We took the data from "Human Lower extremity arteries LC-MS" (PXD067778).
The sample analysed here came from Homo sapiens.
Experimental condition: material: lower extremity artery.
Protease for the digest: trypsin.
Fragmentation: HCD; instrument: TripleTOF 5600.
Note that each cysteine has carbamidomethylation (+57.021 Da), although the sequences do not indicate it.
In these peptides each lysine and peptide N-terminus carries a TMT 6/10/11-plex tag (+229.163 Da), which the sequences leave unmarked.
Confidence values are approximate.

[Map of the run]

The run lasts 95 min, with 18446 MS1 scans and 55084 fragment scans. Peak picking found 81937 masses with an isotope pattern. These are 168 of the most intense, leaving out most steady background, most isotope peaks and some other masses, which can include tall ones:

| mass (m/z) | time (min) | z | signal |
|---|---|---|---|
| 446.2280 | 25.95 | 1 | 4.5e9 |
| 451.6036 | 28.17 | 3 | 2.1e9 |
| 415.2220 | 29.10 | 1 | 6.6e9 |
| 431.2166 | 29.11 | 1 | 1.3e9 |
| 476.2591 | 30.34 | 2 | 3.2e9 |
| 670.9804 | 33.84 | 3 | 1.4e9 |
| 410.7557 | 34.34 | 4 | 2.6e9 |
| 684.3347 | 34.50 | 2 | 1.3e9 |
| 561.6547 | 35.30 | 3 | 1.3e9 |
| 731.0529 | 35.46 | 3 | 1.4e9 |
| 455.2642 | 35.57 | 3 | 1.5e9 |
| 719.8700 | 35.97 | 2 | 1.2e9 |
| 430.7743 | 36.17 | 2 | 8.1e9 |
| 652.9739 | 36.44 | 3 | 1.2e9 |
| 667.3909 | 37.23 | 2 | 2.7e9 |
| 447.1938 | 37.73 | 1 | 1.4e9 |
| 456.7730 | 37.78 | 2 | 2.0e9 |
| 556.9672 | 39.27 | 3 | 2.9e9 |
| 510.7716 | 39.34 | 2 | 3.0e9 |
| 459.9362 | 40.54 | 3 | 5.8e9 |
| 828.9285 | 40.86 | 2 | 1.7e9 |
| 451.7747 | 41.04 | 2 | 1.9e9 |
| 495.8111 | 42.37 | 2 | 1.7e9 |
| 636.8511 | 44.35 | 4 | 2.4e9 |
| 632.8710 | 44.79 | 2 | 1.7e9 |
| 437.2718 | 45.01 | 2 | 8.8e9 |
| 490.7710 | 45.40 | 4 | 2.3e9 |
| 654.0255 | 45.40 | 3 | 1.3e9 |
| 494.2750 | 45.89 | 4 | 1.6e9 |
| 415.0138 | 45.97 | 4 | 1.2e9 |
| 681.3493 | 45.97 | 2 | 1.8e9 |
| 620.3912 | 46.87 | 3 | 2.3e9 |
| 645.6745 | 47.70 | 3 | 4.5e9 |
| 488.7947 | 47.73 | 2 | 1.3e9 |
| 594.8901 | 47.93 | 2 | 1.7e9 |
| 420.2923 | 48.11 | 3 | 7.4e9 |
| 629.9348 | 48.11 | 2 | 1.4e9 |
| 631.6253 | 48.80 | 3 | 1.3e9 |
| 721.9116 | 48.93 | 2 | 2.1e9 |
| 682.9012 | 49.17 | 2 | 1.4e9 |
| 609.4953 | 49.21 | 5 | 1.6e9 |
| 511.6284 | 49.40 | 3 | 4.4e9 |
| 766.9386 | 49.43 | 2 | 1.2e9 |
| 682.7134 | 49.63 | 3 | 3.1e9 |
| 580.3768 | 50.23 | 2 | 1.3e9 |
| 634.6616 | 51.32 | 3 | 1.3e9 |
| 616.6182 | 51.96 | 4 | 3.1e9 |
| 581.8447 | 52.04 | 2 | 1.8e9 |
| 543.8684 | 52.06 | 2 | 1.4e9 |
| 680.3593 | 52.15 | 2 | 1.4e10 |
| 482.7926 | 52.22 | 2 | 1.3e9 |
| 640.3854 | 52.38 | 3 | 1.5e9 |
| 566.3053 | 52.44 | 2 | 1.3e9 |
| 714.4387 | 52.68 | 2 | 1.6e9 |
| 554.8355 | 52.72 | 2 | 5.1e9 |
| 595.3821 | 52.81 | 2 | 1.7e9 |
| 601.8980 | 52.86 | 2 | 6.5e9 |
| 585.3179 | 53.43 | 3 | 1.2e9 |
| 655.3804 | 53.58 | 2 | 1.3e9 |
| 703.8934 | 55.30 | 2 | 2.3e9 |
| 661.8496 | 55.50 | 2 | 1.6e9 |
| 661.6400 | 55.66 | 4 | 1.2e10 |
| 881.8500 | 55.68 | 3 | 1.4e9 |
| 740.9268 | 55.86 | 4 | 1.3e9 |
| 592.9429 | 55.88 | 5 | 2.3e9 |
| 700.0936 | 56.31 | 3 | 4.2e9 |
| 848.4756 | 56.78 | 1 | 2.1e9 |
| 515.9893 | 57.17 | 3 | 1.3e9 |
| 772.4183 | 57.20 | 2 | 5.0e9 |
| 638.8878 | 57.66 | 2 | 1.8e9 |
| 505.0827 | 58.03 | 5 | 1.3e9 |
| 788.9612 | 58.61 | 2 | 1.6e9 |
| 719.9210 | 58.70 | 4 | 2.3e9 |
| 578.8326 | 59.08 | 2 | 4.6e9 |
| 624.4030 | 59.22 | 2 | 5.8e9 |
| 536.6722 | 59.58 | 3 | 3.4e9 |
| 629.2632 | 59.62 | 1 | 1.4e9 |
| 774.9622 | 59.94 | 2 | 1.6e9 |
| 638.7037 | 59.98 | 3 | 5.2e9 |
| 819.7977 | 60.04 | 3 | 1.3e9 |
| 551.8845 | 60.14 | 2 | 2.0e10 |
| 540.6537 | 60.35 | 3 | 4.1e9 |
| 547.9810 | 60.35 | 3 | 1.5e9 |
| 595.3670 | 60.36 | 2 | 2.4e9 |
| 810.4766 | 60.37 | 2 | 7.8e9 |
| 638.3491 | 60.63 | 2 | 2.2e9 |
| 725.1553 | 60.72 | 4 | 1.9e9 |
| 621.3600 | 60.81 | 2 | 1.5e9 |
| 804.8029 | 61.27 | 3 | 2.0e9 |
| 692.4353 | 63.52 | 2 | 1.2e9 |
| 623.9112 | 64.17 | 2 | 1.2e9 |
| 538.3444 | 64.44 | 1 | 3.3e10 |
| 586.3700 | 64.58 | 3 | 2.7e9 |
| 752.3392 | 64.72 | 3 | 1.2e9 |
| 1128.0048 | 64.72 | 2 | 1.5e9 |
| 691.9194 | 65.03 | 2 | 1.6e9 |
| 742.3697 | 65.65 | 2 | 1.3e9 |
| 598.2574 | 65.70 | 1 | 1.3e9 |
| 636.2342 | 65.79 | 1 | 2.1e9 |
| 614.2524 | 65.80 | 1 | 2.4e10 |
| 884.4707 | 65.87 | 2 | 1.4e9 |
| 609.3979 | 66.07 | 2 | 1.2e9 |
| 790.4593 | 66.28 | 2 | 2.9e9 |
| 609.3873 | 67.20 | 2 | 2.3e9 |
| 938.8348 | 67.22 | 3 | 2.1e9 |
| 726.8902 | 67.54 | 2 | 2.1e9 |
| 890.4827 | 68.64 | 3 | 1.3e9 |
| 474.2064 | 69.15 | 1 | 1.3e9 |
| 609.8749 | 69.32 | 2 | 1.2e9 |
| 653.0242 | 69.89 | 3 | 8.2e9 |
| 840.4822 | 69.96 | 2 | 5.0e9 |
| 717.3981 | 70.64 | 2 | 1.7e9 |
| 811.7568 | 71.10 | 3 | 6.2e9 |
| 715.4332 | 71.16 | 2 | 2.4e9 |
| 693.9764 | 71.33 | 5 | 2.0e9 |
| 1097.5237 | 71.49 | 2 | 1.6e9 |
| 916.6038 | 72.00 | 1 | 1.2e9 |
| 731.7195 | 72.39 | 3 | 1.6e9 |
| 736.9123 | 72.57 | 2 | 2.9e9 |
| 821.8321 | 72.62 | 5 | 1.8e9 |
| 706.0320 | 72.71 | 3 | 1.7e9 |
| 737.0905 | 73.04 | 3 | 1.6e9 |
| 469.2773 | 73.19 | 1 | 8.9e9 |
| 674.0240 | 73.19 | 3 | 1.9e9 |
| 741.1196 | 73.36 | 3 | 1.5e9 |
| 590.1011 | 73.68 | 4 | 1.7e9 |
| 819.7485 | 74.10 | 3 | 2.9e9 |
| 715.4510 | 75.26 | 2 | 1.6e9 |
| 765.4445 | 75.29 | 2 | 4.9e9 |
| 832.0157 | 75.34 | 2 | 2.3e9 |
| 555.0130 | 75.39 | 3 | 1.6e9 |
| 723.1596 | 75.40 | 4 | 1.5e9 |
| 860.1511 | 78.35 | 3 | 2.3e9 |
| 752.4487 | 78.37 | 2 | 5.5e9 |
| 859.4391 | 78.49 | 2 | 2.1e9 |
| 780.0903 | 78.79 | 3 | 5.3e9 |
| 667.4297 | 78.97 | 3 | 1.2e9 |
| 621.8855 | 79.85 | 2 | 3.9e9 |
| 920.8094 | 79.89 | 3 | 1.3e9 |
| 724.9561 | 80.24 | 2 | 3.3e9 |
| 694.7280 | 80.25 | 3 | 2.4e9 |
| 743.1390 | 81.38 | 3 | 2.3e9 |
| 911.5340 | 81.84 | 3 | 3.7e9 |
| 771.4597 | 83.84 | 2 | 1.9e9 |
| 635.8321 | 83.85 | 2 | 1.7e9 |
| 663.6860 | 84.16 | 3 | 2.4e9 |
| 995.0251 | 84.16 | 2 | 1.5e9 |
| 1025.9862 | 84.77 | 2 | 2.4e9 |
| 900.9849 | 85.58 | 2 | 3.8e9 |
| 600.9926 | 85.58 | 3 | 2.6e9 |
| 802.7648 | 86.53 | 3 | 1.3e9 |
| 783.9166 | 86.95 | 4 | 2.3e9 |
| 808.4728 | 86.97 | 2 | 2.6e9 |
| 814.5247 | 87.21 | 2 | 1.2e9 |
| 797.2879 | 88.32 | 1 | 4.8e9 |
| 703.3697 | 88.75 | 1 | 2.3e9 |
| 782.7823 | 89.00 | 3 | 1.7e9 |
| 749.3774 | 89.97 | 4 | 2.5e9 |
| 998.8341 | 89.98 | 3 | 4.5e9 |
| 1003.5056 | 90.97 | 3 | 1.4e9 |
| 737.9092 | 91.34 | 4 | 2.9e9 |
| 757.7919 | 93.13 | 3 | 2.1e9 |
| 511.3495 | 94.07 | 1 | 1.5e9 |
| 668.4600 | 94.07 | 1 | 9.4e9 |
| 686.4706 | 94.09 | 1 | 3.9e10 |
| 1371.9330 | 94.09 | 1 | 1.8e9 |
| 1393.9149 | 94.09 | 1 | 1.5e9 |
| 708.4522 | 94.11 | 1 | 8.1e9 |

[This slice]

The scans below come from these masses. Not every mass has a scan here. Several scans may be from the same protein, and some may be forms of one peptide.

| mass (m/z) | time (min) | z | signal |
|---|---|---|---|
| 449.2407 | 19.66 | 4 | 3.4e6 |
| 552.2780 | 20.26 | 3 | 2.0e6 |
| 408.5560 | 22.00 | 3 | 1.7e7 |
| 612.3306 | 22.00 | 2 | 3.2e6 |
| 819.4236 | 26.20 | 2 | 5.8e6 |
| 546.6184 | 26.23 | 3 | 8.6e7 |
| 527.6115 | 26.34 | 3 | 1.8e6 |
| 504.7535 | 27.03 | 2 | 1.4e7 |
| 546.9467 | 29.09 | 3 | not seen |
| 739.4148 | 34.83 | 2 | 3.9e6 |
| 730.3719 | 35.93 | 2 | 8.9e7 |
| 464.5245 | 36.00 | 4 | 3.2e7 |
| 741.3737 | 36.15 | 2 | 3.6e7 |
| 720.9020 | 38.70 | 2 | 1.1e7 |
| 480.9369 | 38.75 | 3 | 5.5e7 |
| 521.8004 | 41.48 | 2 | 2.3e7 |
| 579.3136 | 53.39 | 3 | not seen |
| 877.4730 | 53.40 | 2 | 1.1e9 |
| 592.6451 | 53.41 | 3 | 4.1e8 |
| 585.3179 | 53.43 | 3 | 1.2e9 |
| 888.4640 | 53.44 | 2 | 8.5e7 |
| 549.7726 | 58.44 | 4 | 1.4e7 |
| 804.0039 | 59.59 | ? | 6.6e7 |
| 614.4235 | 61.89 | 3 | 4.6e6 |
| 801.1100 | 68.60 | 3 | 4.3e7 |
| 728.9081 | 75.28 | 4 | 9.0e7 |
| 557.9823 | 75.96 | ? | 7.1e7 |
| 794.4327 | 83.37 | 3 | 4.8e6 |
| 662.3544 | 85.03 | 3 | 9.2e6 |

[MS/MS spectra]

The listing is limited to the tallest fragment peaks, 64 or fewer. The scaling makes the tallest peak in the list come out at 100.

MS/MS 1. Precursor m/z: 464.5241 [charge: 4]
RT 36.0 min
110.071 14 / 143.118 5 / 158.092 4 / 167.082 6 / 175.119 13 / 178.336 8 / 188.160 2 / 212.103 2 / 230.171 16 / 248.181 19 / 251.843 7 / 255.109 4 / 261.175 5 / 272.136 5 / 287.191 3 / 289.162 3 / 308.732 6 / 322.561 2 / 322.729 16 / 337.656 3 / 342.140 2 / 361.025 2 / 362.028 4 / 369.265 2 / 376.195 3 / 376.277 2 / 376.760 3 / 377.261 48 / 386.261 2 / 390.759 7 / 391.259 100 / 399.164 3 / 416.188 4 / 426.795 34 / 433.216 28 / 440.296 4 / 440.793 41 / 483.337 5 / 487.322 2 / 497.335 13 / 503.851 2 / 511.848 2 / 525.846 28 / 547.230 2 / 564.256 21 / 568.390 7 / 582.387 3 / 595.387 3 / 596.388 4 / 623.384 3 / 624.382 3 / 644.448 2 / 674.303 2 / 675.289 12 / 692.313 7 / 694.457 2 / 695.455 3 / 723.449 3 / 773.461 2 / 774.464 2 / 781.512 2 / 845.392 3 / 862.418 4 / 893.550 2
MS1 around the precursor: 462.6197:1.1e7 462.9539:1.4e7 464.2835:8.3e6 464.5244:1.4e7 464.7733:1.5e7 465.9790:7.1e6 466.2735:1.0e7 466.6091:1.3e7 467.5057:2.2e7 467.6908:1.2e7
Plausible peptides:
* GKHVIGLQMGSNR, probability 0.99
Protein: Transgelin (TAGLN, Q01995)
Fragment ions: immonium H at 110.071; y1-NH3 at 158.092; y1 at 175.119; whole tag at 230.171; b3^3+ at 261.175; y2-NH3 at 272.136; b1 at 287.191; y2 at 289.162; b2^2+ at 322.729; y6-H2O^2+ at 337.656; y3 at 376.195; b3^2+ at 391.259; y4-NH3 at 416.188; y4 at 433.216; b4^2+ at 440.793; b5^2+ at 497.335; b6^2+ at 525.846; y5-NH3 at 547.230; y5 at 564.256; b7^2+ at 582.387; b2 at 644.448; y6-H2O at 674.303; y6-NH3 at 675.289; y6 at 692.313; b3 at 781.512; y8-NH3 at 845.392; y8 at 862.418

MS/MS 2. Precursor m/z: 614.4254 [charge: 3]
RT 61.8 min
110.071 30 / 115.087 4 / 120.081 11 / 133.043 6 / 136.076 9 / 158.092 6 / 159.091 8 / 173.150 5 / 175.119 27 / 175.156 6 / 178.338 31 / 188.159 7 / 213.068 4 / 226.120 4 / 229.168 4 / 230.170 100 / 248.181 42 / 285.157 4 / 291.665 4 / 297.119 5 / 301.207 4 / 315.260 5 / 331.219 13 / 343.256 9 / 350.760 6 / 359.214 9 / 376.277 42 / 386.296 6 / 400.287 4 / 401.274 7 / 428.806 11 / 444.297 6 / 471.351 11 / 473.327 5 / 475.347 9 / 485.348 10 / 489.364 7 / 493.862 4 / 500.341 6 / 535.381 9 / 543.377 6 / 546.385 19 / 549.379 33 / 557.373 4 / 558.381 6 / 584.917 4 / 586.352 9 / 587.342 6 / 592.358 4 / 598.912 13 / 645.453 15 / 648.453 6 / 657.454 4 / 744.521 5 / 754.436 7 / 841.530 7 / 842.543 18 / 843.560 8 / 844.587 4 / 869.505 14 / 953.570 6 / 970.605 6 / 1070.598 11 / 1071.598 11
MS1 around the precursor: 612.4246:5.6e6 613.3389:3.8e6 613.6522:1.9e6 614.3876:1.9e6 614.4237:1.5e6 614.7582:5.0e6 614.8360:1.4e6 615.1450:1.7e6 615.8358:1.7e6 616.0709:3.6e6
Plausible peptides:
* LKVGLQVVAVK, probability 0.99
Protein: 60 kDa heat shock protein, mitochondrial (HSPD1, P10809)
Fragment ions: whole tag at 230.170; a1 at 315.260; b1 at 343.256; b2^2+ at 350.760; y1 at 376.277; b4^2+ at 428.806; y2 at 475.347; b5^2+ at 485.348; y10^3+ at 500.341; y3 at 546.385; b6^2+ at 549.379; b7^2+ at 598.912; y4 at 645.453; b8^2+ at 648.453; y5 at 744.521

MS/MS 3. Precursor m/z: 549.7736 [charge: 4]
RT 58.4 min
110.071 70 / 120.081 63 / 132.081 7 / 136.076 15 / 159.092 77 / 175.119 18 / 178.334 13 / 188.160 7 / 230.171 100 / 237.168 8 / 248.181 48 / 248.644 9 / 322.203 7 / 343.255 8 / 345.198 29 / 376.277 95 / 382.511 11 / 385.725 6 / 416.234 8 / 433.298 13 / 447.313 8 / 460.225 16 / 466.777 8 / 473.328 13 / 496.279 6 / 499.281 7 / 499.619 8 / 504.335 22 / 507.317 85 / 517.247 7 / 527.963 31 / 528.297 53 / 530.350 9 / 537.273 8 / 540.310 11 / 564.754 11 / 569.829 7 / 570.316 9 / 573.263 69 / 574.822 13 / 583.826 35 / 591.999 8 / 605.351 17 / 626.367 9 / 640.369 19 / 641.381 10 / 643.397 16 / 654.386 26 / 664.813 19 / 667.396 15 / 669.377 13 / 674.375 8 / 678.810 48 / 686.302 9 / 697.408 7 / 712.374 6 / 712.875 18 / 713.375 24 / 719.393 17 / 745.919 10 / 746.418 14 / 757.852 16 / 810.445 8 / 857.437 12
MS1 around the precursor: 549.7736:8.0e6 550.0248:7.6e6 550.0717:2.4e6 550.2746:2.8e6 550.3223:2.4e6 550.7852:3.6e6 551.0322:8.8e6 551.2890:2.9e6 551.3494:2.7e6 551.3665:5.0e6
Plausible peptides:
* N[+0.9840]DGHYRGDPNWFMK, probability 0.99
Protein: Transgelin (TAGLN, Q01995)
Fragment ions: immonium H at 110.071; immonium F at 120.081; immonium Y at 136.076; immonium W at 159.092; whole tag at 230.171; b1 at 345.198; y1 at 376.277; b8^3+ at 382.511; b2 at 460.225; y2 at 507.317; b3 at 517.247; b8-NH3^2+ at 564.754; b8^2+ at 573.263; y3 at 654.386; b10^2+ at 678.810

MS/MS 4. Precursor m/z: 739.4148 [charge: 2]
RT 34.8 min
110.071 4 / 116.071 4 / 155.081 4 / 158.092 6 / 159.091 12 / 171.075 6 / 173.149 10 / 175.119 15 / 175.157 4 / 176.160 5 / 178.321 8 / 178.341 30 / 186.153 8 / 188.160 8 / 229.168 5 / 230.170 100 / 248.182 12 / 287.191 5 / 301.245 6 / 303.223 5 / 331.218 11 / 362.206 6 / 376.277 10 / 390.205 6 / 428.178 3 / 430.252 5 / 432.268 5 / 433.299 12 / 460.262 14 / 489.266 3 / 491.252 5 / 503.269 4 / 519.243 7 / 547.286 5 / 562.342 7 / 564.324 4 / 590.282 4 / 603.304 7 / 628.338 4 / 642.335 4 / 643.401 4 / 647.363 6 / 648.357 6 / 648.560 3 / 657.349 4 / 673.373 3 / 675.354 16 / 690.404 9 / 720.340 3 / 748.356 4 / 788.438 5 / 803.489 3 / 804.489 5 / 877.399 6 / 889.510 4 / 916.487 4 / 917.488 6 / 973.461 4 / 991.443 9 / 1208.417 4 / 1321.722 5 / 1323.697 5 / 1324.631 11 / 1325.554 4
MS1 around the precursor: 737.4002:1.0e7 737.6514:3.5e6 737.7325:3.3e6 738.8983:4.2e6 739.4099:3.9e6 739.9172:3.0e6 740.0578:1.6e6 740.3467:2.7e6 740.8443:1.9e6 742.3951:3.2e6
Plausible peptides:
* TESQLQEGK, probability 0.99
Protein: Transgelin (TAGLN, Q01995)
Fragment ions: whole tag at 230.170; a1 at 303.223; b1 at 331.218; y1 at 376.277; a2 at 432.268; y2 at 433.299; b2 at 460.262; y3 at 562.342; a4 at 647.363; b4-H2O at 657.349; y4-NH3 at 673.373; b4 at 675.354; y4 at 690.404; b5 at 788.438; y5 at 803.489

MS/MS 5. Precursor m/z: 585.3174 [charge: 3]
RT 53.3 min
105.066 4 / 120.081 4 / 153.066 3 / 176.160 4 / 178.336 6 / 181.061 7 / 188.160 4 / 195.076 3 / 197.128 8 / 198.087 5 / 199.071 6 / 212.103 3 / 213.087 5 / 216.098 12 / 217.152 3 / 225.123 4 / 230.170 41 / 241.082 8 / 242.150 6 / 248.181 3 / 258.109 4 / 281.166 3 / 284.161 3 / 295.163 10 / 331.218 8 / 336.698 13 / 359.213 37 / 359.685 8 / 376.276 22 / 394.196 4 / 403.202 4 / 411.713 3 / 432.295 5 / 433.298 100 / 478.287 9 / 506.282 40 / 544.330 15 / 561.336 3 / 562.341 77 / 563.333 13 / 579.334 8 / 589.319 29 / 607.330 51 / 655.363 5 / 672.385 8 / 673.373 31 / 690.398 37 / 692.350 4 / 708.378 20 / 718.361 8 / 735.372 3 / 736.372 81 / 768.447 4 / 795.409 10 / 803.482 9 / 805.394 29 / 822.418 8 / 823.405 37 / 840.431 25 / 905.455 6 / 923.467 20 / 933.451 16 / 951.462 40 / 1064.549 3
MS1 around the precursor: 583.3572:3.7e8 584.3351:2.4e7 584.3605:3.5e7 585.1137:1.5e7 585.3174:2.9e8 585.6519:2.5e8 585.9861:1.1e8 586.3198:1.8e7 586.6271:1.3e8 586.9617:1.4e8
Relative to scan 4, this peptide measures about 276.12 Da heavier. The peaks in common include scan 4's y1, y2, y3, y4 and y5. Moved by the same mass: scan 4's b1 to 607.330 (b3 here), b2 to 736.372 (b4 here), b4 to 951.462 (b6 here), b5 to 1064.549 (b7 here).
Plausible peptides:
* EFTESQLQEGK, probability 0.99
Protein: Transgelin (TAGLN, Q01995)
Fragment ions: immonium F at 120.081; SQ-H2O internal at 198.087; SQ internal at 216.098; y2^2+ at 217.152; whole tag at 230.170; QL internal at 242.150; QE internal at 258.109; a1 at 331.218; y4-H2O^2+ at 336.698; b1 at 359.213; y1 at 376.276; y2 at 433.298; a2 at 478.287; b2 at 506.282; y3-H2O at 544.330; y3 at 562.341; a3 at 579.334; b3-H2O at 589.319; b3 at 607.330; y4-H2O at 672.385; y4-NH3 at 673.373; y4 at 690.398; a4 at 708.378; b4-H2O at 718.361; b4 at 736.372; a5 at 795.409; y5 at 803.482; b5-H2O at 805.394; b5 at 823.405; a6 at 923.467; b6-H2O at 933.451; b6 at 951.462; b7 at 1064.549

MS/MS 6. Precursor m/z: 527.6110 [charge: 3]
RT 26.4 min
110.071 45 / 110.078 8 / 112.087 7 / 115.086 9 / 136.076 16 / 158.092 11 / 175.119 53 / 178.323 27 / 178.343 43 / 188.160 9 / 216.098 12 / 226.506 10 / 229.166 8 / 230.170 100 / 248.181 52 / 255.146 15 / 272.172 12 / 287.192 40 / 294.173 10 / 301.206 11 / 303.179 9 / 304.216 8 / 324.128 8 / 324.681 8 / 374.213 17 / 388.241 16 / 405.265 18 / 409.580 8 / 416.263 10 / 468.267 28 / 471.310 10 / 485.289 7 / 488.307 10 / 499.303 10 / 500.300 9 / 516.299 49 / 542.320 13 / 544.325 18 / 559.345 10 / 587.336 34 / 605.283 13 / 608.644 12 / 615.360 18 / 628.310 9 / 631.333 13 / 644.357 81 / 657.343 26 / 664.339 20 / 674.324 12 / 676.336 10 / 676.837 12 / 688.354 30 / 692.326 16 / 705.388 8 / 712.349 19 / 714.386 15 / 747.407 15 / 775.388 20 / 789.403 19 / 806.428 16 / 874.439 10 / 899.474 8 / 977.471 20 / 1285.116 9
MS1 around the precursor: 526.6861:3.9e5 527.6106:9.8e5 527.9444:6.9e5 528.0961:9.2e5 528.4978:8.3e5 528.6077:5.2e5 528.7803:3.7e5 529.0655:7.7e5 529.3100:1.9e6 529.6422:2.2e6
Plausible peptides:
* ASQAGMTGYGRPR, probability 0.99
Protein: Transgelin (TAGLN, Q01995)
Fragment ions: immonium R-NH3 at 112.087; immonium Y at 136.076; y1-NH3 at 158.092; y1 at 175.119; whole tag at 230.170; y2-NH3 at 255.146; y2 at 272.172; b1 at 301.206; y5^2+ at 324.681; b2 at 388.241; y4-NH3 at 468.267; y4 at 485.289; a3 at 488.307; b3 at 516.299; b4 at 587.336; y5-NH3 at 631.333; b5 at 644.357; y6-NH3 at 688.354; y6 at 705.388; a6 at 747.407; b6 at 775.388; y7-NH3 at 789.403; y7 at 806.428; y9-NH3 at 977.471

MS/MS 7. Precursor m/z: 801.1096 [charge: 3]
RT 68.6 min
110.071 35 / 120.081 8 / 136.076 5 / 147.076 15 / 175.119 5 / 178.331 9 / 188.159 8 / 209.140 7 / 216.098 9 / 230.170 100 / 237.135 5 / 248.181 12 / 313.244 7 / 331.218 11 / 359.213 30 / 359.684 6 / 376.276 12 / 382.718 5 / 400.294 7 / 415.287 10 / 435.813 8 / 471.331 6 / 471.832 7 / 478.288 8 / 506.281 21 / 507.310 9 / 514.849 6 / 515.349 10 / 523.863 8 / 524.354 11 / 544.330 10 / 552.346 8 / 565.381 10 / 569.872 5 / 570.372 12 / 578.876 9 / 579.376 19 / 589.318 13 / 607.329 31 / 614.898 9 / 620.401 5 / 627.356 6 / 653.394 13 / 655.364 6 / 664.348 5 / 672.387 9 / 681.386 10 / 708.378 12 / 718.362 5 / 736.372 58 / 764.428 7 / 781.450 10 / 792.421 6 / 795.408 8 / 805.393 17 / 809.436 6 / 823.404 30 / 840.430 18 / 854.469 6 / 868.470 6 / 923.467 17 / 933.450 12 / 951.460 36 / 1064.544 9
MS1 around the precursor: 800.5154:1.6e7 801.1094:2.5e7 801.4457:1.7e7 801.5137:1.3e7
Compared with scan 5, the neutral mass is about 647.38 Da heavier. Shared peaks include that scan's b1, b2, b3, b4, b5, b6 and b7.
Plausible peptides:
* EFTESQLQEGKHVIGLQ, probability 0.99
Protein: Transgelin (TAGLN, Q01995)
Fragment ions: immonium H at 110.071; immonium F at 120.081; y1 at 147.076; HV-CO internal at 209.140; SQ internal at 216.098; whole tag at 230.170; HV internal at 237.135; a1 at 331.218; b1 at 359.213; GK internal at 415.287; a2 at 478.288; b2 at 506.281; EGK internal at 544.330; GKH internal at 552.346; b3-H2O at 589.318; b3 at 607.329; QEGK internal at 672.387; EGKH internal at 681.386; a4 at 708.378; b4-H2O at 718.362; b4 at 736.372; y12-NH3^2+ at 781.450; a5 at 795.408; b5-H2O at 805.393; b5 at 823.404; b11^2+ at 868.470; a6 at 923.467; b6-H2O at 933.450; b6 at 951.460; b7 at 1064.544

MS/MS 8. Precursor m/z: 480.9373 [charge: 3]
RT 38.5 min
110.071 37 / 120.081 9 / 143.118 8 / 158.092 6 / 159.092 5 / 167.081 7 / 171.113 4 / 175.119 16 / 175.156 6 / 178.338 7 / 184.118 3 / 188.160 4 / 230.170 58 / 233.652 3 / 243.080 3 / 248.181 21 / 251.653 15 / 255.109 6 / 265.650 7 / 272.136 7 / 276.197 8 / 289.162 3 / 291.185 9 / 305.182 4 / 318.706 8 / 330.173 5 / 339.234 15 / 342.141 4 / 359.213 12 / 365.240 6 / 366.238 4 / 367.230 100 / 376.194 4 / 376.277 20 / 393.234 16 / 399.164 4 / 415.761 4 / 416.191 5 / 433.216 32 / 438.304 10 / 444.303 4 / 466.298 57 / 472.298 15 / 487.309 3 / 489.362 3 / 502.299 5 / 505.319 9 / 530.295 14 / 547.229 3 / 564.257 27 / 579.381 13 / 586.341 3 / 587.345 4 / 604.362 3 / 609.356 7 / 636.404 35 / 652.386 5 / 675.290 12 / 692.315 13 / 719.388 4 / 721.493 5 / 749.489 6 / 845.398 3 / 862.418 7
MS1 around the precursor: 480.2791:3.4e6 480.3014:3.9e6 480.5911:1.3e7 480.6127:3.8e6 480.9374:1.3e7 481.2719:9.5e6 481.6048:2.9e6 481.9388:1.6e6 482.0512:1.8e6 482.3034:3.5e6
Relative to scan 1, the neutral mass is about 414.28 Da lighter. Recurring here: scan 1's y1, y2, y3, y4, y5, y6 and y8. Moved by the same mass, divided by the ion's charge: that scan's b3 to 367.230 (b1 here), b3^2+ to 184.118 (b1^2+ here), b4^2+ to 233.652 (b2^2+ here), b6^2+ to 318.706 (b4^2+ here).
Plausible peptides:
* HVIGLQMGSNR, probability 0.99
Protein: Transgelin (TAGLN, Q01995)
Fragment ions: immonium H at 110.071; IG-CO internal at 143.118; y1-NH3 at 158.092; IG internal at 171.113; y1 at 175.119; b1^2+ at 184.118; whole tag at 230.170; b2^2+ at 233.652; y2-NH3 at 272.136; y2 at 289.162; b4^2+ at 318.706; a1 at 339.234; b1 at 367.230; y3 at 376.194; y4-NH3 at 416.191; y4 at 433.216; a2 at 438.304; b2 at 466.298; y5-NH3 at 547.229; y5 at 564.257; b3 at 579.381; b4 at 636.404; y6-NH3 at 675.290; y6 at 692.315; a5 at 721.493; b5 at 749.489; y8-NH3 at 845.398; y8 at 862.418

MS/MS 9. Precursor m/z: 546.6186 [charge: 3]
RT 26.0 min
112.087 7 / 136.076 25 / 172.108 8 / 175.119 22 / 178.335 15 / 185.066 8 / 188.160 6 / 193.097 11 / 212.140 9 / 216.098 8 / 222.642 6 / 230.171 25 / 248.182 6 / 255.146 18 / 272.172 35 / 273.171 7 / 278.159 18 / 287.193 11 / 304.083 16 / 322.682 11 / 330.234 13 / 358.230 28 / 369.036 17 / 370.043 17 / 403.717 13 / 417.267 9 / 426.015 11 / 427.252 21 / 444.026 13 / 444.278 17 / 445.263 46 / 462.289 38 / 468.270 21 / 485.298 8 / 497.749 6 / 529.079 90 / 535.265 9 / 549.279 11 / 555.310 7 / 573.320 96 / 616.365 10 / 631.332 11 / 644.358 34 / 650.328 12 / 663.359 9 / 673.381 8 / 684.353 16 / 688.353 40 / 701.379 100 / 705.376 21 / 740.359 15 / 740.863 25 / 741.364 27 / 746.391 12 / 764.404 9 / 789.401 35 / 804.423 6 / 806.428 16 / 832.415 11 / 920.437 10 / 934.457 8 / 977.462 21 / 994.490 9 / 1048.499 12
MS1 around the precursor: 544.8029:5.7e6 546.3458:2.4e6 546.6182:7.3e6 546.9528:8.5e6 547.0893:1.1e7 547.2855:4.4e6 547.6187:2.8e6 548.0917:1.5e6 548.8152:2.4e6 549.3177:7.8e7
Compared with scan 6, this peptide measures about 57.02 Da heavier. Shared peaks include that scan's y1, y2, y4, y6 and y7. Shifted by that mass: that scan's b1 to 358.230 (b2 here), b2 to 445.263 (b3 here), b3 to 573.320 (b4 here), b4 to 644.358 (b5 here), b5 to 701.379 (b6 here).
Plausible peptides:
* GASQAGMTGYGRPR, probability 0.99
Protein: Transgelin (TAGLN, Q01995)
Fragment ions: immonium R-NH3 at 112.087; immonium Y at 136.076; y1 at 175.119; SQ internal at 216.098; whole tag at 230.171; y2-NH3 at 255.146; y2 at 272.172; b1 at 287.193; a2 at 330.234; b2 at 358.230; y7^2+ at 403.717; a3 at 417.267; b3-H2O at 427.252; b3 at 445.263; y4-NH3 at 468.270; y4 at 485.298; y9^2+ at 497.749; b4-H2O at 555.310; b4 at 573.320; a5 at 616.365; y5-NH3 at 631.332; b5 at 644.358; a6 at 673.381; b6-NH3 at 684.353; y6-NH3 at 688.353; b6 at 701.379; y6 at 705.376; y7-NH3 at 789.401; a7 at 804.423; y7 at 806.428; b7 at 832.415; y8-NH3 at 920.437; y9-NH3 at 977.462; y9 at 994.490; y10-NH3 at 1048.499

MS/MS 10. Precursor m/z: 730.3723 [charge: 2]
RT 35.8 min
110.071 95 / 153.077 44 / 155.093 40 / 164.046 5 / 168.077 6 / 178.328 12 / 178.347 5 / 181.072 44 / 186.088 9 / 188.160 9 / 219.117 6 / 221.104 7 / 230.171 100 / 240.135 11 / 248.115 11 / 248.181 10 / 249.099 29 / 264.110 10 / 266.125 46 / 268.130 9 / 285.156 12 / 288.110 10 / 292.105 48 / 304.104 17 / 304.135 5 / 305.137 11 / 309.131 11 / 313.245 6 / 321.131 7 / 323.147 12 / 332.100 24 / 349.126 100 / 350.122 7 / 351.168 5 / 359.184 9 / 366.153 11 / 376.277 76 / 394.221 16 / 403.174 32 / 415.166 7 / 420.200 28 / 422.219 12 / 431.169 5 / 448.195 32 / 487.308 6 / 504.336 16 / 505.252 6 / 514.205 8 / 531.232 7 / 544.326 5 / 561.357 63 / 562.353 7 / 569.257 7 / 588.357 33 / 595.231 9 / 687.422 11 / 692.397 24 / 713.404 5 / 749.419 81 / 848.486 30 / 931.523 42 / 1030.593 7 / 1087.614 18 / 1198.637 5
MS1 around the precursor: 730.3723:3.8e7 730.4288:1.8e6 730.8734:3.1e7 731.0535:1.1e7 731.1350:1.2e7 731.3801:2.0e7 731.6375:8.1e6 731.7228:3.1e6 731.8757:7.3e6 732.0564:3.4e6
Plausible peptides: unidentified

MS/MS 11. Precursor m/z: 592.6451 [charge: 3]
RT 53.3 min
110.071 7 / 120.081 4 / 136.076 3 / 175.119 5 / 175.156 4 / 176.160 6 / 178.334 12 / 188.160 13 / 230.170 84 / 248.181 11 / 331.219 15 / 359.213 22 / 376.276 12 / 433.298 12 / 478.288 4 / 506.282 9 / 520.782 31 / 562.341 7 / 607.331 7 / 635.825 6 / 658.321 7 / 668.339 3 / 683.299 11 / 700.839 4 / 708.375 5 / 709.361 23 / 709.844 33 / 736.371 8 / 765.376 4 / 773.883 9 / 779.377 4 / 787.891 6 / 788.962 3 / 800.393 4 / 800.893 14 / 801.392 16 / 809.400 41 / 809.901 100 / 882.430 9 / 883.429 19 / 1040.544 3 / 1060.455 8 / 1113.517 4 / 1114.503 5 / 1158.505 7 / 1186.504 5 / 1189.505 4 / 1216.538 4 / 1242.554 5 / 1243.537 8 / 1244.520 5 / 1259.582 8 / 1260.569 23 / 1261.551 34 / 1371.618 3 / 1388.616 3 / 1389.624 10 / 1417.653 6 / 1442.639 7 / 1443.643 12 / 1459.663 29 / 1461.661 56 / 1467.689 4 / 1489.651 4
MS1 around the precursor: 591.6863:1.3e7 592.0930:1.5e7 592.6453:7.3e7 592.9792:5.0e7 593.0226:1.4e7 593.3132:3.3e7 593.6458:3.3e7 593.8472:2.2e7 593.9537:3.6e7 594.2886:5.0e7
Against scan 5, this peptide measures about 21.98 Da heavier. Shared peaks include that scan's b1, b2, b3, b4, y1 and y2.
Plausible peptides:
* EFTESQLQEGK with a sodium ion in place of a proton (+21.982 Da); the site is not settled, probability 0.90
Protein: Transgelin (TAGLN, Q01995)
Fragment ions: immonium F at 120.081; whole tag at 230.170; a1 at 331.219; b1 at 359.213; y1 at 376.276; y2 at 433.298; a2 at 478.288; b2 at 506.282; y7^2+ at 520.782; b3 at 607.331; y9^2+ at 635.825; a4 at 708.375; y10^2+ at 709.361; b4 at 736.371

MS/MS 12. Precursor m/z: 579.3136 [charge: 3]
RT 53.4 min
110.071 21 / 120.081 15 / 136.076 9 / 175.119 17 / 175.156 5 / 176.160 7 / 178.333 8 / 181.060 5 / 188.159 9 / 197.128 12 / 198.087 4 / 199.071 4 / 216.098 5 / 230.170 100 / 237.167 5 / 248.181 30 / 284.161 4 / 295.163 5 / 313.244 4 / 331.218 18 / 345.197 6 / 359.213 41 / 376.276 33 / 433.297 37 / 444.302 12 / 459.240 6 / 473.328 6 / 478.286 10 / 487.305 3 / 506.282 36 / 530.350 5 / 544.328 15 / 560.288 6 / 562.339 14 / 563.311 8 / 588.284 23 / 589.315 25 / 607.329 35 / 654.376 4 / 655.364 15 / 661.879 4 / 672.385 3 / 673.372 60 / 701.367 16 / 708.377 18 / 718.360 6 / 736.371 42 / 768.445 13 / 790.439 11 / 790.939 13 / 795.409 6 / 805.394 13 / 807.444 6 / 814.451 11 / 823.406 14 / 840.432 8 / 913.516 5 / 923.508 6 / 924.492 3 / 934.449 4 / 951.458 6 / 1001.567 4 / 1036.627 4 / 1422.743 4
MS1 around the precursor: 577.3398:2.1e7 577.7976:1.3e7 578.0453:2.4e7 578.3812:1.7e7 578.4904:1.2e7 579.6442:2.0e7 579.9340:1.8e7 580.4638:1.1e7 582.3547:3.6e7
Against scan 5, this peptide measures about 18.01 Da lighter. The peaks in common include scan 5's b1, b2, b3, b4, b5, b6, y1 and y2. Shifted by that mass: scan 5's y3 to 544.328, y4 to 672.385.
Plausible peptides:
* EFTESQLQE[-18.0106]GK, probability 0.60
Protein: Transgelin (TAGLN, Q01995), if the peptide is right
Fragment ions: immonium F at 120.081; SQ-H2O internal at 198.087; SQ internal at 216.098; whole tag at 230.170; a1 at 331.218; b1 at 359.213; y1 at 376.276; y2 at 433.297; a2 at 478.286; b2 at 506.282; y3 at 544.328; b3-H2O at 589.315; b3 at 607.329; y4-H2O at 654.376; y4-NH3 at 655.364; y4 at 672.385; a4 at 708.377; b4-H2O at 718.360; b4 at 736.371; y5-NH3 at 768.445; a5 at 795.409; b5-H2O at 805.394; b5 at 823.406; b6 at 951.458

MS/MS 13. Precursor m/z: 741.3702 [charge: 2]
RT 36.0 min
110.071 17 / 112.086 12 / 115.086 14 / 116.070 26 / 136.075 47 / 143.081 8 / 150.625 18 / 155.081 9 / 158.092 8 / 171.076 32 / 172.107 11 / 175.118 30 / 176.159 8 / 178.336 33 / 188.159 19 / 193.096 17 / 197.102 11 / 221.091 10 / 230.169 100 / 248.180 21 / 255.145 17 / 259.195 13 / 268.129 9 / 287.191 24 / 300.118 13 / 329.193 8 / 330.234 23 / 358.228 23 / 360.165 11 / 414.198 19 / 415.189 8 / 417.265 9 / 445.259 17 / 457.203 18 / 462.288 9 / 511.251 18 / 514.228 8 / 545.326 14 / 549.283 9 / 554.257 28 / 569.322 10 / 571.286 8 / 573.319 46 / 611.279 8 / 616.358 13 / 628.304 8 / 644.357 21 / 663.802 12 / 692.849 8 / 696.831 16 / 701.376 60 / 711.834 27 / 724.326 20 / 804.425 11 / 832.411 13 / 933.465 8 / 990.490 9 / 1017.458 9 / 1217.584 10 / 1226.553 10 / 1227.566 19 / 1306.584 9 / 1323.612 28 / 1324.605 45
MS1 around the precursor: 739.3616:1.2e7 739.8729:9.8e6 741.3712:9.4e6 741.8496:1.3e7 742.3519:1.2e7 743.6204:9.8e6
Compared with scan 9, the neutral mass is about 156.11 Da lighter. Recurring here: that scan's b1, b2, b3, b4, b5, b6 and b7. Shifted by that mass: that scan's y4 to 329.193 (y3 here).
Plausible peptides:
* GASQAGMTGYGRP, probability 0.99
Protein: Transgelin (TAGLN, Q01995)
Fragment ions: immonium R-NH3 at 112.086; y1 at 116.070; immonium Y at 136.075; whole tag at 230.169; y2-NH3 at 255.145; a1 at 259.195; b1 at 287.191; y3 at 329.193; a2 at 330.234; b2 at 358.228; a3 at 417.265; b3 at 445.259; a4 at 545.326; y5 at 549.283; b4 at 573.319; a5 at 616.358; b5 at 644.357; b6 at 701.376; a7 at 804.425; b7 at 832.411; b8 at 933.465; b9 at 990.490

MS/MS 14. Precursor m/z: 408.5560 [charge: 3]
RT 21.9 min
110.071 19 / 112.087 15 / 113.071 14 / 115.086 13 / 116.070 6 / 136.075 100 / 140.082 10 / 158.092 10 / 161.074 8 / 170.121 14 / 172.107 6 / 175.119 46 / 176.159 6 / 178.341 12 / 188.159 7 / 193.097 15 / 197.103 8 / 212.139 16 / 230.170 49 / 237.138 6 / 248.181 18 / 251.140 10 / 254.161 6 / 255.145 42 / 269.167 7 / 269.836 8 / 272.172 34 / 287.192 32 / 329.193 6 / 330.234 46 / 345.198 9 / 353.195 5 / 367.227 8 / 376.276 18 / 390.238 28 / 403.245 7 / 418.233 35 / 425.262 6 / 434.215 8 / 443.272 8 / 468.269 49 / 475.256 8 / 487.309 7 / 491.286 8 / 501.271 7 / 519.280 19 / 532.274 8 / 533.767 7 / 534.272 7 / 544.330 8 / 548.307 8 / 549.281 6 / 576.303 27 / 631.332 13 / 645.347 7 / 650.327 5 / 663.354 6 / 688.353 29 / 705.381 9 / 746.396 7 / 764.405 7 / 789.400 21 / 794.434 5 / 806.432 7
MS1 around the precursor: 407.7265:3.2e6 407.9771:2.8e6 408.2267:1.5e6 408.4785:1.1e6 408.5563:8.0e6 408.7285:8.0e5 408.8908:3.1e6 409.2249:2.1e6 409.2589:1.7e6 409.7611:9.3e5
Against scan 6, the neutral mass is about 357.16 Da lighter. The peaks in common include that scan's y1, y2, y6 and y7. Shifted by that mass: scan 6's b5 to 287.192 (b1 here), b6 to 418.233 (b2 here).
Plausible peptides:
* GMTGYGRPR, probability 0.99
Protein: Transgelin (TAGLN, Q01995)
Fragment ions: immonium R-NH3 at 112.087; immonium Y at 136.075; y1-NH3 at 158.092; y1 at 175.119; whole tag at 230.170; y2-H2O at 254.161; y2-NH3 at 255.145; y2 at 272.172; b1 at 287.192; y6^2+ at 353.195; a2 at 390.238; b2 at 418.233; GYGR internal at 434.215; y4-NH3 at 468.269; a3 at 491.286; b3-H2O at 501.271; b3 at 519.280; a4 at 548.307; b4 at 576.303; y5-NH3 at 631.332; y6-NH3 at 688.353; y6 at 705.381; y7-NH3 at 789.400; y7 at 806.432

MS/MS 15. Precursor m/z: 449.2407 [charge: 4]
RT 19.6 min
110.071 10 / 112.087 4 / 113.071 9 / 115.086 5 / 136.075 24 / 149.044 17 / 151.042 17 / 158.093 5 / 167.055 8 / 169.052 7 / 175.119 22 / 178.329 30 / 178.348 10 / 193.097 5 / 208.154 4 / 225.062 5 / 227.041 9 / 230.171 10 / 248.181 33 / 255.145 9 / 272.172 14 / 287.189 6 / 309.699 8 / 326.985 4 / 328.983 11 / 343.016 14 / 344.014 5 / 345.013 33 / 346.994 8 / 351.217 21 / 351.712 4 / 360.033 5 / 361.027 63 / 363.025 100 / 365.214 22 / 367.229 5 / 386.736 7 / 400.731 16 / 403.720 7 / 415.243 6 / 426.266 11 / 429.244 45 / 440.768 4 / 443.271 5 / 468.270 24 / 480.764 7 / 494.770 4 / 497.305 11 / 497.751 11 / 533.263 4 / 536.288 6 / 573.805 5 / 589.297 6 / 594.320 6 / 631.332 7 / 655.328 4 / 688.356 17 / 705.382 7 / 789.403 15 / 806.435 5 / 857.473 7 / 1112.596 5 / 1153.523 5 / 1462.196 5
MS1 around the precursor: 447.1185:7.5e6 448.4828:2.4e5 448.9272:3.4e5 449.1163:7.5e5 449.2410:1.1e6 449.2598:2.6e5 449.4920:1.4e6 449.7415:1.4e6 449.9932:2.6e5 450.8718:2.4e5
Against scan 9, this peptide measures about 156.10 Da heavier. Shared peaks include scan 9's y1, y2, y6, y7, y7^2+ and y9^2+. Moved by the same mass: scan 9's b6 to 857.473 (b7 here).
Plausible peptides:
* RGASQAGMTGYGRPR, probability 0.99
Protein: Transgelin (TAGLN, Q01995)
Fragment ions: immonium R-NH3 at 112.087; immonium Y at 136.075; y1-NH3 at 158.093; y1 at 175.119; whole tag at 230.171; y2-NH3 at 255.145; y2 at 272.172; b5^2+ at 365.214; b6^2+ at 400.731; y7^2+ at 403.720; b2-NH3 at 426.266; b7^2+ at 429.244; y4-NH3 at 468.270; b8^2+ at 494.770; b3-NH3 at 497.305; y9^2+ at 497.751; y10^2+ at 533.263; b9-H2O^2+ at 536.288; b10^2+ at 573.805; y5-NH3 at 631.332; b11^2+ at 655.328; y6-NH3 at 688.356; y6 at 705.382; y7-NH3 at 789.403; y7 at 806.435; b7 at 857.473

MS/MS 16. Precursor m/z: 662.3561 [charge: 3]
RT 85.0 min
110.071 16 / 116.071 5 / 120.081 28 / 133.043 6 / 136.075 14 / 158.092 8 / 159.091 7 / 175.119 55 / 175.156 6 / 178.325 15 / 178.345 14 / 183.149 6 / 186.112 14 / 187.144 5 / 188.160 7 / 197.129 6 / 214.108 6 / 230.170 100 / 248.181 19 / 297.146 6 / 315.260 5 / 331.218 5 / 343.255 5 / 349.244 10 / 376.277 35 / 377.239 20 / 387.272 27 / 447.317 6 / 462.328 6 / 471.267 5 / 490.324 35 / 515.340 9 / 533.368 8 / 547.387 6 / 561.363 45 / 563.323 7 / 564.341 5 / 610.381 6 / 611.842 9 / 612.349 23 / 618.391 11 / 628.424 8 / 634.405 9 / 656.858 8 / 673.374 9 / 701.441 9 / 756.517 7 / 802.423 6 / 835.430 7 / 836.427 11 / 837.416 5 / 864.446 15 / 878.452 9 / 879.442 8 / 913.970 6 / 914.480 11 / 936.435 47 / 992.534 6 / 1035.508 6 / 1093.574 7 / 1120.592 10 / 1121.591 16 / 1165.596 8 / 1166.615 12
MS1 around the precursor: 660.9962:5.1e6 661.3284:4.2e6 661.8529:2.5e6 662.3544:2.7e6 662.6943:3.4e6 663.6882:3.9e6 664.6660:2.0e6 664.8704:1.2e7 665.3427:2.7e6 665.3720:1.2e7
Plausible peptides: unidentified

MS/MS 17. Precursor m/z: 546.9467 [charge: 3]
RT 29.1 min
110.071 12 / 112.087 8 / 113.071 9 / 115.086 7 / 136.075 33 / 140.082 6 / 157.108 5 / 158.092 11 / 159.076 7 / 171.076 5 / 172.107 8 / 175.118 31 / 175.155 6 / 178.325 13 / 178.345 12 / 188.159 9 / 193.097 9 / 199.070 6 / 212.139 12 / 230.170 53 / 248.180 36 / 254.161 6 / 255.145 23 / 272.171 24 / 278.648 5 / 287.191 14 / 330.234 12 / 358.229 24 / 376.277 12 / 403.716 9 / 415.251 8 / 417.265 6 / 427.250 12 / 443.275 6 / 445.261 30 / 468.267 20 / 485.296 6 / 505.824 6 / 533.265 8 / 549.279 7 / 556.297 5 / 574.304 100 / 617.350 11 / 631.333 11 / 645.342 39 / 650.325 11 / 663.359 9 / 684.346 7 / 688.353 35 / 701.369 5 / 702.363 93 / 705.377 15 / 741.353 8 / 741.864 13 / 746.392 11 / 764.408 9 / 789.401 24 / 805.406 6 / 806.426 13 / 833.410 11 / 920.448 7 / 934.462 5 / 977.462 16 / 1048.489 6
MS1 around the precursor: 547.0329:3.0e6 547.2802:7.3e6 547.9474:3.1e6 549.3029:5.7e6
Against scan 9, this peptide measures about 0.98 Da heavier. The peaks in common include that scan's b2, b3, y1, y2, y4, y6, y7 and y7^2+. Moved by the same mass: scan 9's b4 to 574.304, b5 to 645.342, b6 to 702.363, b7 to 833.410.
Plausible peptides:
* GASQ[+0.9840]AGMTGYGRPR, probability 0.99
Protein: Transgelin (TAGLN, Q01995)
Fragment ions: immonium R-NH3 at 112.087; immonium Y at 136.075; y1-H2O at 157.108; y1-NH3 at 158.092; AS internal at 159.076; y1 at 175.118; whole tag at 230.170; y2-H2O at 254.161; y2-NH3 at 255.145; y2 at 272.171; b1 at 287.191; a2 at 330.234; b2 at 358.229; y7^2+ at 403.716; a3 at 417.265; b3-H2O at 427.250; b3 at 445.261; y4-NH3 at 468.267; y4 at 485.296; y10^2+ at 533.265; b4-H2O at 556.297; b4 at 574.304; a5 at 617.350; y5-NH3 at 631.333; b5 at 645.342; y6-NH3 at 688.353; b6 at 702.363; y6 at 705.377; y7-NH3 at 789.401; a7 at 805.406; y7 at 806.426; b7 at 833.410; y8-NH3 at 920.448; b8 at 934.462; y9-NH3 at 977.462; y10-NH3 at 1048.489

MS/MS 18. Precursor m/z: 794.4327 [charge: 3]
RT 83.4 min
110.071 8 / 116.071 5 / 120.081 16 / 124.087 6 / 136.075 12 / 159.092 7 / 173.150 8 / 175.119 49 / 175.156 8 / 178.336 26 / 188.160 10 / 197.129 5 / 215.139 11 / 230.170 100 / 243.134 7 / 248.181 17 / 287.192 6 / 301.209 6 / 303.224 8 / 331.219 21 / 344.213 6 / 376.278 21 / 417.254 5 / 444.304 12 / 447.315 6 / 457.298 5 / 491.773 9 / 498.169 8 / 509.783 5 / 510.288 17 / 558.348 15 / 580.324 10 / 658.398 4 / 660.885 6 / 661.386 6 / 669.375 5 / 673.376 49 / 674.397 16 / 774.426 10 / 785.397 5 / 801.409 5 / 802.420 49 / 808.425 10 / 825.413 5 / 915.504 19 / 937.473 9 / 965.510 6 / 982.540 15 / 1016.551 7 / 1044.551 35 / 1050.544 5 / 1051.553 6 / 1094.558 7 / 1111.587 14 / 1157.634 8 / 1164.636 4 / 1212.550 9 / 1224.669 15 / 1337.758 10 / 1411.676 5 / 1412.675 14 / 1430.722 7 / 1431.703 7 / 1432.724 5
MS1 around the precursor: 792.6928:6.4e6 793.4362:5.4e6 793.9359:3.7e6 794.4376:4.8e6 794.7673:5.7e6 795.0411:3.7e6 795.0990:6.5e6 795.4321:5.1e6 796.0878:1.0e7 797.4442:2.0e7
Plausible peptides:
* TLNDELEIIEGMKFDR, probability 0.99
Protein: 60 kDa heat shock protein, mitochondrial (HSPD1, P10809)
Fragment ions: immonium F at 120.081; y1 at 175.119; EL-CO internal at 215.139; whole tag at 230.170; EL internal at 243.134; a1 at 303.224; b1 at 331.219; b2 at 444.304; y6^2+ at 491.773; b3 at 558.348; y9^2+ at 669.375; b4 at 673.376; a5 at 774.426; b5-NH3 at 785.397; b5 at 802.420; b6 at 915.504; y6-NH3 at 965.510; y6 at 982.540; a7 at 1016.551; b7 at 1044.551; y7-NH3 at 1094.558; y7 at 1111.587; b8 at 1157.634; y8 at 1224.669; y9 at 1337.758

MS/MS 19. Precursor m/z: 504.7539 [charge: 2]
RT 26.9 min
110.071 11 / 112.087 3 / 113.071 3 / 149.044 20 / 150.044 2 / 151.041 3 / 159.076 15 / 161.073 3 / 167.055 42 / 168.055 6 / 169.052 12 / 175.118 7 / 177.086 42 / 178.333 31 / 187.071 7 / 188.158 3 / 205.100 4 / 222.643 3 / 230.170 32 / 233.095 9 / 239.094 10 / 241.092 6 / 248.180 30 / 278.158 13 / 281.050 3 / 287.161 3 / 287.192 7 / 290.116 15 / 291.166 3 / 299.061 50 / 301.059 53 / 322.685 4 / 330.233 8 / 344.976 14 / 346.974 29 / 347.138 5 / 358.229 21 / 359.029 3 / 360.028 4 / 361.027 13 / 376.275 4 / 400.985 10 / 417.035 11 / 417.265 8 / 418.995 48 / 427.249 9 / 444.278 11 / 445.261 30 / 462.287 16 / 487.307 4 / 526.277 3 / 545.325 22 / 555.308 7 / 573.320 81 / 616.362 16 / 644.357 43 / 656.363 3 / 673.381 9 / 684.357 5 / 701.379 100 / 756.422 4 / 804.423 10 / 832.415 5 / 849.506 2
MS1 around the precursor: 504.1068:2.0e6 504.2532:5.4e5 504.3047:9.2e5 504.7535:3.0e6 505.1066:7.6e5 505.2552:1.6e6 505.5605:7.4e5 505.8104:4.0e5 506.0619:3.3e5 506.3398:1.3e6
Relative to scan 13, this peptide measures about 473.23 Da lighter. Recurring here: that scan's b1, b2, b3, b4, b5, b6 and b7.
Plausible peptides:
* GASQAGMTG, probability 0.99
Protein: Transgelin (TAGLN, Q01995) (or a close relative)
Fragment ions: y2-H2O at 159.076; y2 at 177.086; whole tag at 230.170; b1 at 287.192; y3-H2O at 290.116; a2 at 330.233; y4-H2O at 347.138; b2 at 358.229; a3 at 417.265; b3-H2O at 427.249; b3 at 445.261; a4 at 545.325; b4-H2O at 555.308; b4 at 573.320; a5 at 616.362; b5 at 644.357; a6 at 673.381; b6-NH3 at 684.357; b6 at 701.379; a7 at 804.423; b7 at 832.415

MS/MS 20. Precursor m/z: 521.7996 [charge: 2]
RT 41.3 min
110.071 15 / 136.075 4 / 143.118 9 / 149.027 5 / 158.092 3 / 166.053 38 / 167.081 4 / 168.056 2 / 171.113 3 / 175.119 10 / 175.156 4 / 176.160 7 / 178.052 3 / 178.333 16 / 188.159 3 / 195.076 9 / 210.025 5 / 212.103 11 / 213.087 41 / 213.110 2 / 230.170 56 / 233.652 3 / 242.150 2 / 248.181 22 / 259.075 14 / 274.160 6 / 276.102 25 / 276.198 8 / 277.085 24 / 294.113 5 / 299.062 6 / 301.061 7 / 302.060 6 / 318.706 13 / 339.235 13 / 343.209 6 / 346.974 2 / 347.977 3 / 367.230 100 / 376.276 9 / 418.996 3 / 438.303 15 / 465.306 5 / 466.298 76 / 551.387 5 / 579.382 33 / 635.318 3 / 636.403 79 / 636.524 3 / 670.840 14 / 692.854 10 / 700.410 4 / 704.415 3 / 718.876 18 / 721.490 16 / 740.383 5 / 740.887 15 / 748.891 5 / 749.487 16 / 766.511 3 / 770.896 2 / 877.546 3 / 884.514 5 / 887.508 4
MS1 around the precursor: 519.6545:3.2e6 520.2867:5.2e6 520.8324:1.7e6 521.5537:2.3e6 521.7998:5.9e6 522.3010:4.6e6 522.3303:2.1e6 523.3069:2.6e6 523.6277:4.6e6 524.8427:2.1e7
Compared with scan 8, this peptide measures about 398.21 Da lighter. Shared peaks include scan 8's b1, b2, b3, b4, b4^2+ and b5. Shifted by that mass: that scan's y5 to 166.053 (y1 here), y6 to 294.113 (y2 here).
Plausible peptides:
* HVIGLQM[+15.9949], probability 0.99
Protein: Transgelin (TAGLN, Q01995)
Fragment ions: immonium H at 110.071; IG-CO internal at 143.118; y1 at 166.053; IG internal at 171.113; whole tag at 230.170; LQ internal at 242.150; y2-H2O at 276.102; y2-NH3 at 277.085; y2 at 294.113; b4^2+ at 318.706; a1 at 339.235; b1 at 367.230; a2 at 438.303; b2 at 466.298; a3 at 551.387; b3 at 579.382; b4 at 636.403; a5 at 721.490; b5 at 749.487; b6 at 877.546

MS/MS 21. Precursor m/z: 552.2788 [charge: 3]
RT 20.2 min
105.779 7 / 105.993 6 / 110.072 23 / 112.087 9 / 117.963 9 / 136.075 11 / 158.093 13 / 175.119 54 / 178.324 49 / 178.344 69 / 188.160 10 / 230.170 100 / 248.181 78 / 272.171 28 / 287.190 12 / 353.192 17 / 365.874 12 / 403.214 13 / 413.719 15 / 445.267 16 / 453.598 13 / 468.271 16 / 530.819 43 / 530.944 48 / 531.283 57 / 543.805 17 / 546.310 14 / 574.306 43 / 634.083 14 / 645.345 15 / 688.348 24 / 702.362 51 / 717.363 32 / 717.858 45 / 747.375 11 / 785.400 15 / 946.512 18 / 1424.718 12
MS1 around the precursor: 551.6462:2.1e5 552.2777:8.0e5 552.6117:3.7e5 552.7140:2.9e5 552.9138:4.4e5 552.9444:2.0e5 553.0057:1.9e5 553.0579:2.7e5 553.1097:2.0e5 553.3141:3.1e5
Relative to scan 17, this peptide measures about 16.00 Da heavier. Shared peaks include that scan's b1, b3, b4, b5, b6, y1 and y2.
Plausible peptides:
* GASQ[+0.9840]AGM[+15.9949]TGYGRPR, probability 0.98
Protein: Transgelin (TAGLN, Q01995)
Fragment ions: immonium R-NH3 at 112.087; immonium Y at 136.075; y1-NH3 at 158.093; y1 at 175.119; whole tag at 230.170; y2 at 272.171; b1 at 287.190; y6^2+ at 353.192; b3 at 445.267; y4-NH3 at 468.271; prec-CH4SO^3+ at 530.944; prec-CH4SO^3+ iso1 at 531.283; a4 at 546.310; b4 at 574.306; b5 at 645.345; y6-NH3 at 688.348; b6 at 702.362; b7-CH4SO at 785.400

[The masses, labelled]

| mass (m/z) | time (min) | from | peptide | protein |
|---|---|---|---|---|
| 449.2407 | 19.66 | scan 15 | RGASQAGMTGYGRPR | TAGLN |
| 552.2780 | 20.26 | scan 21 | GASQ[+0.9840]AGM[+15.9949]TGYGRPR | TAGLN |
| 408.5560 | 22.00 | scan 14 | GMTGYGRPR | TAGLN |
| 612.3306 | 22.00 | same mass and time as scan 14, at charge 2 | GMTGYGRPR | TAGLN |
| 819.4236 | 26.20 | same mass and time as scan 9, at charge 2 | GASQAGMTGYGRPR | TAGLN |
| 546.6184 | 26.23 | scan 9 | GASQAGMTGYGRPR | TAGLN |
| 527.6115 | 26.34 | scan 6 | ASQAGMTGYGRPR | TAGLN |
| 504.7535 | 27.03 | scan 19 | GASQAGMTG | TAGLN (or a close relative) |
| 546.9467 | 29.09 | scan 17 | GASQ[+0.9840]AGMTGYGRPR | TAGLN |
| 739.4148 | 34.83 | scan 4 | TESQLQEGK | TAGLN |
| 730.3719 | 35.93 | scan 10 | unassigned | - |
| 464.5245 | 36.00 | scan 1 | GKHVIGLQMGSNR | TAGLN |
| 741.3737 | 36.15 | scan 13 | GASQAGMTGYGRP | TAGLN |
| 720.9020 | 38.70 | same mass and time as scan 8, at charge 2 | HVIGLQMGSNR | TAGLN |
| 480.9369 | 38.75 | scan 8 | HVIGLQMGSNR | TAGLN |
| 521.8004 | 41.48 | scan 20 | HVIGLQM[+15.9949] | TAGLN |
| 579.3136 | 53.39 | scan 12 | EFTESQLQE[-18.0106]GK (uncertain) | TAGLN, if the peptide is right |
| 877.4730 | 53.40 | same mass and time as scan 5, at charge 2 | EFTESQLQEGK | TAGLN |
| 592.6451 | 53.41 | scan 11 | EFTESQLQEGK plus a sodium ion in place of a proton (+21.982 Da), site not determined | TAGLN |
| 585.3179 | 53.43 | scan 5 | EFTESQLQEGK | TAGLN |
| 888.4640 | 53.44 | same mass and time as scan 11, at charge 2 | EFTESQLQEGK with a sodium ion in place of a proton (+21.982 Da); the site is not settled | TAGLN |
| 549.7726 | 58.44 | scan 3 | N[+0.9840]DGHYRGDPNWFMK | TAGLN |
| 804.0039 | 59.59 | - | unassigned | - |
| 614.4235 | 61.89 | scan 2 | LKVGLQVVAVK | HSPD1 |
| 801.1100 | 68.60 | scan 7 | EFTESQLQEGKHVIGLQ | TAGLN |
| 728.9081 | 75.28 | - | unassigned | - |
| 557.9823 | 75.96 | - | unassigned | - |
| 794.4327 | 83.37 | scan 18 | TLNDELEIIEGMKFDR | HSPD1 |
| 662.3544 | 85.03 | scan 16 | unassigned | - |

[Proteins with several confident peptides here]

- Scans 1, 3, 4, 5, 6, 7, 8, 9, 11, 13, 14, 15, 17, 19, 20 and 21: 13 peptides of Transgelin (TAGLN, Q01995). These scans cover residues 141-154 and 162-197 of its 201 residues. 1 of the peptides could also come from a close relative. Scan 12 may belong here too.
- Scans 2 and 18: 2 peptides of 60 kDa heat shock protein, mitochondrial (HSPD1, P10809). These scans cover residues 206-221 and 291-301 of its 573 residues.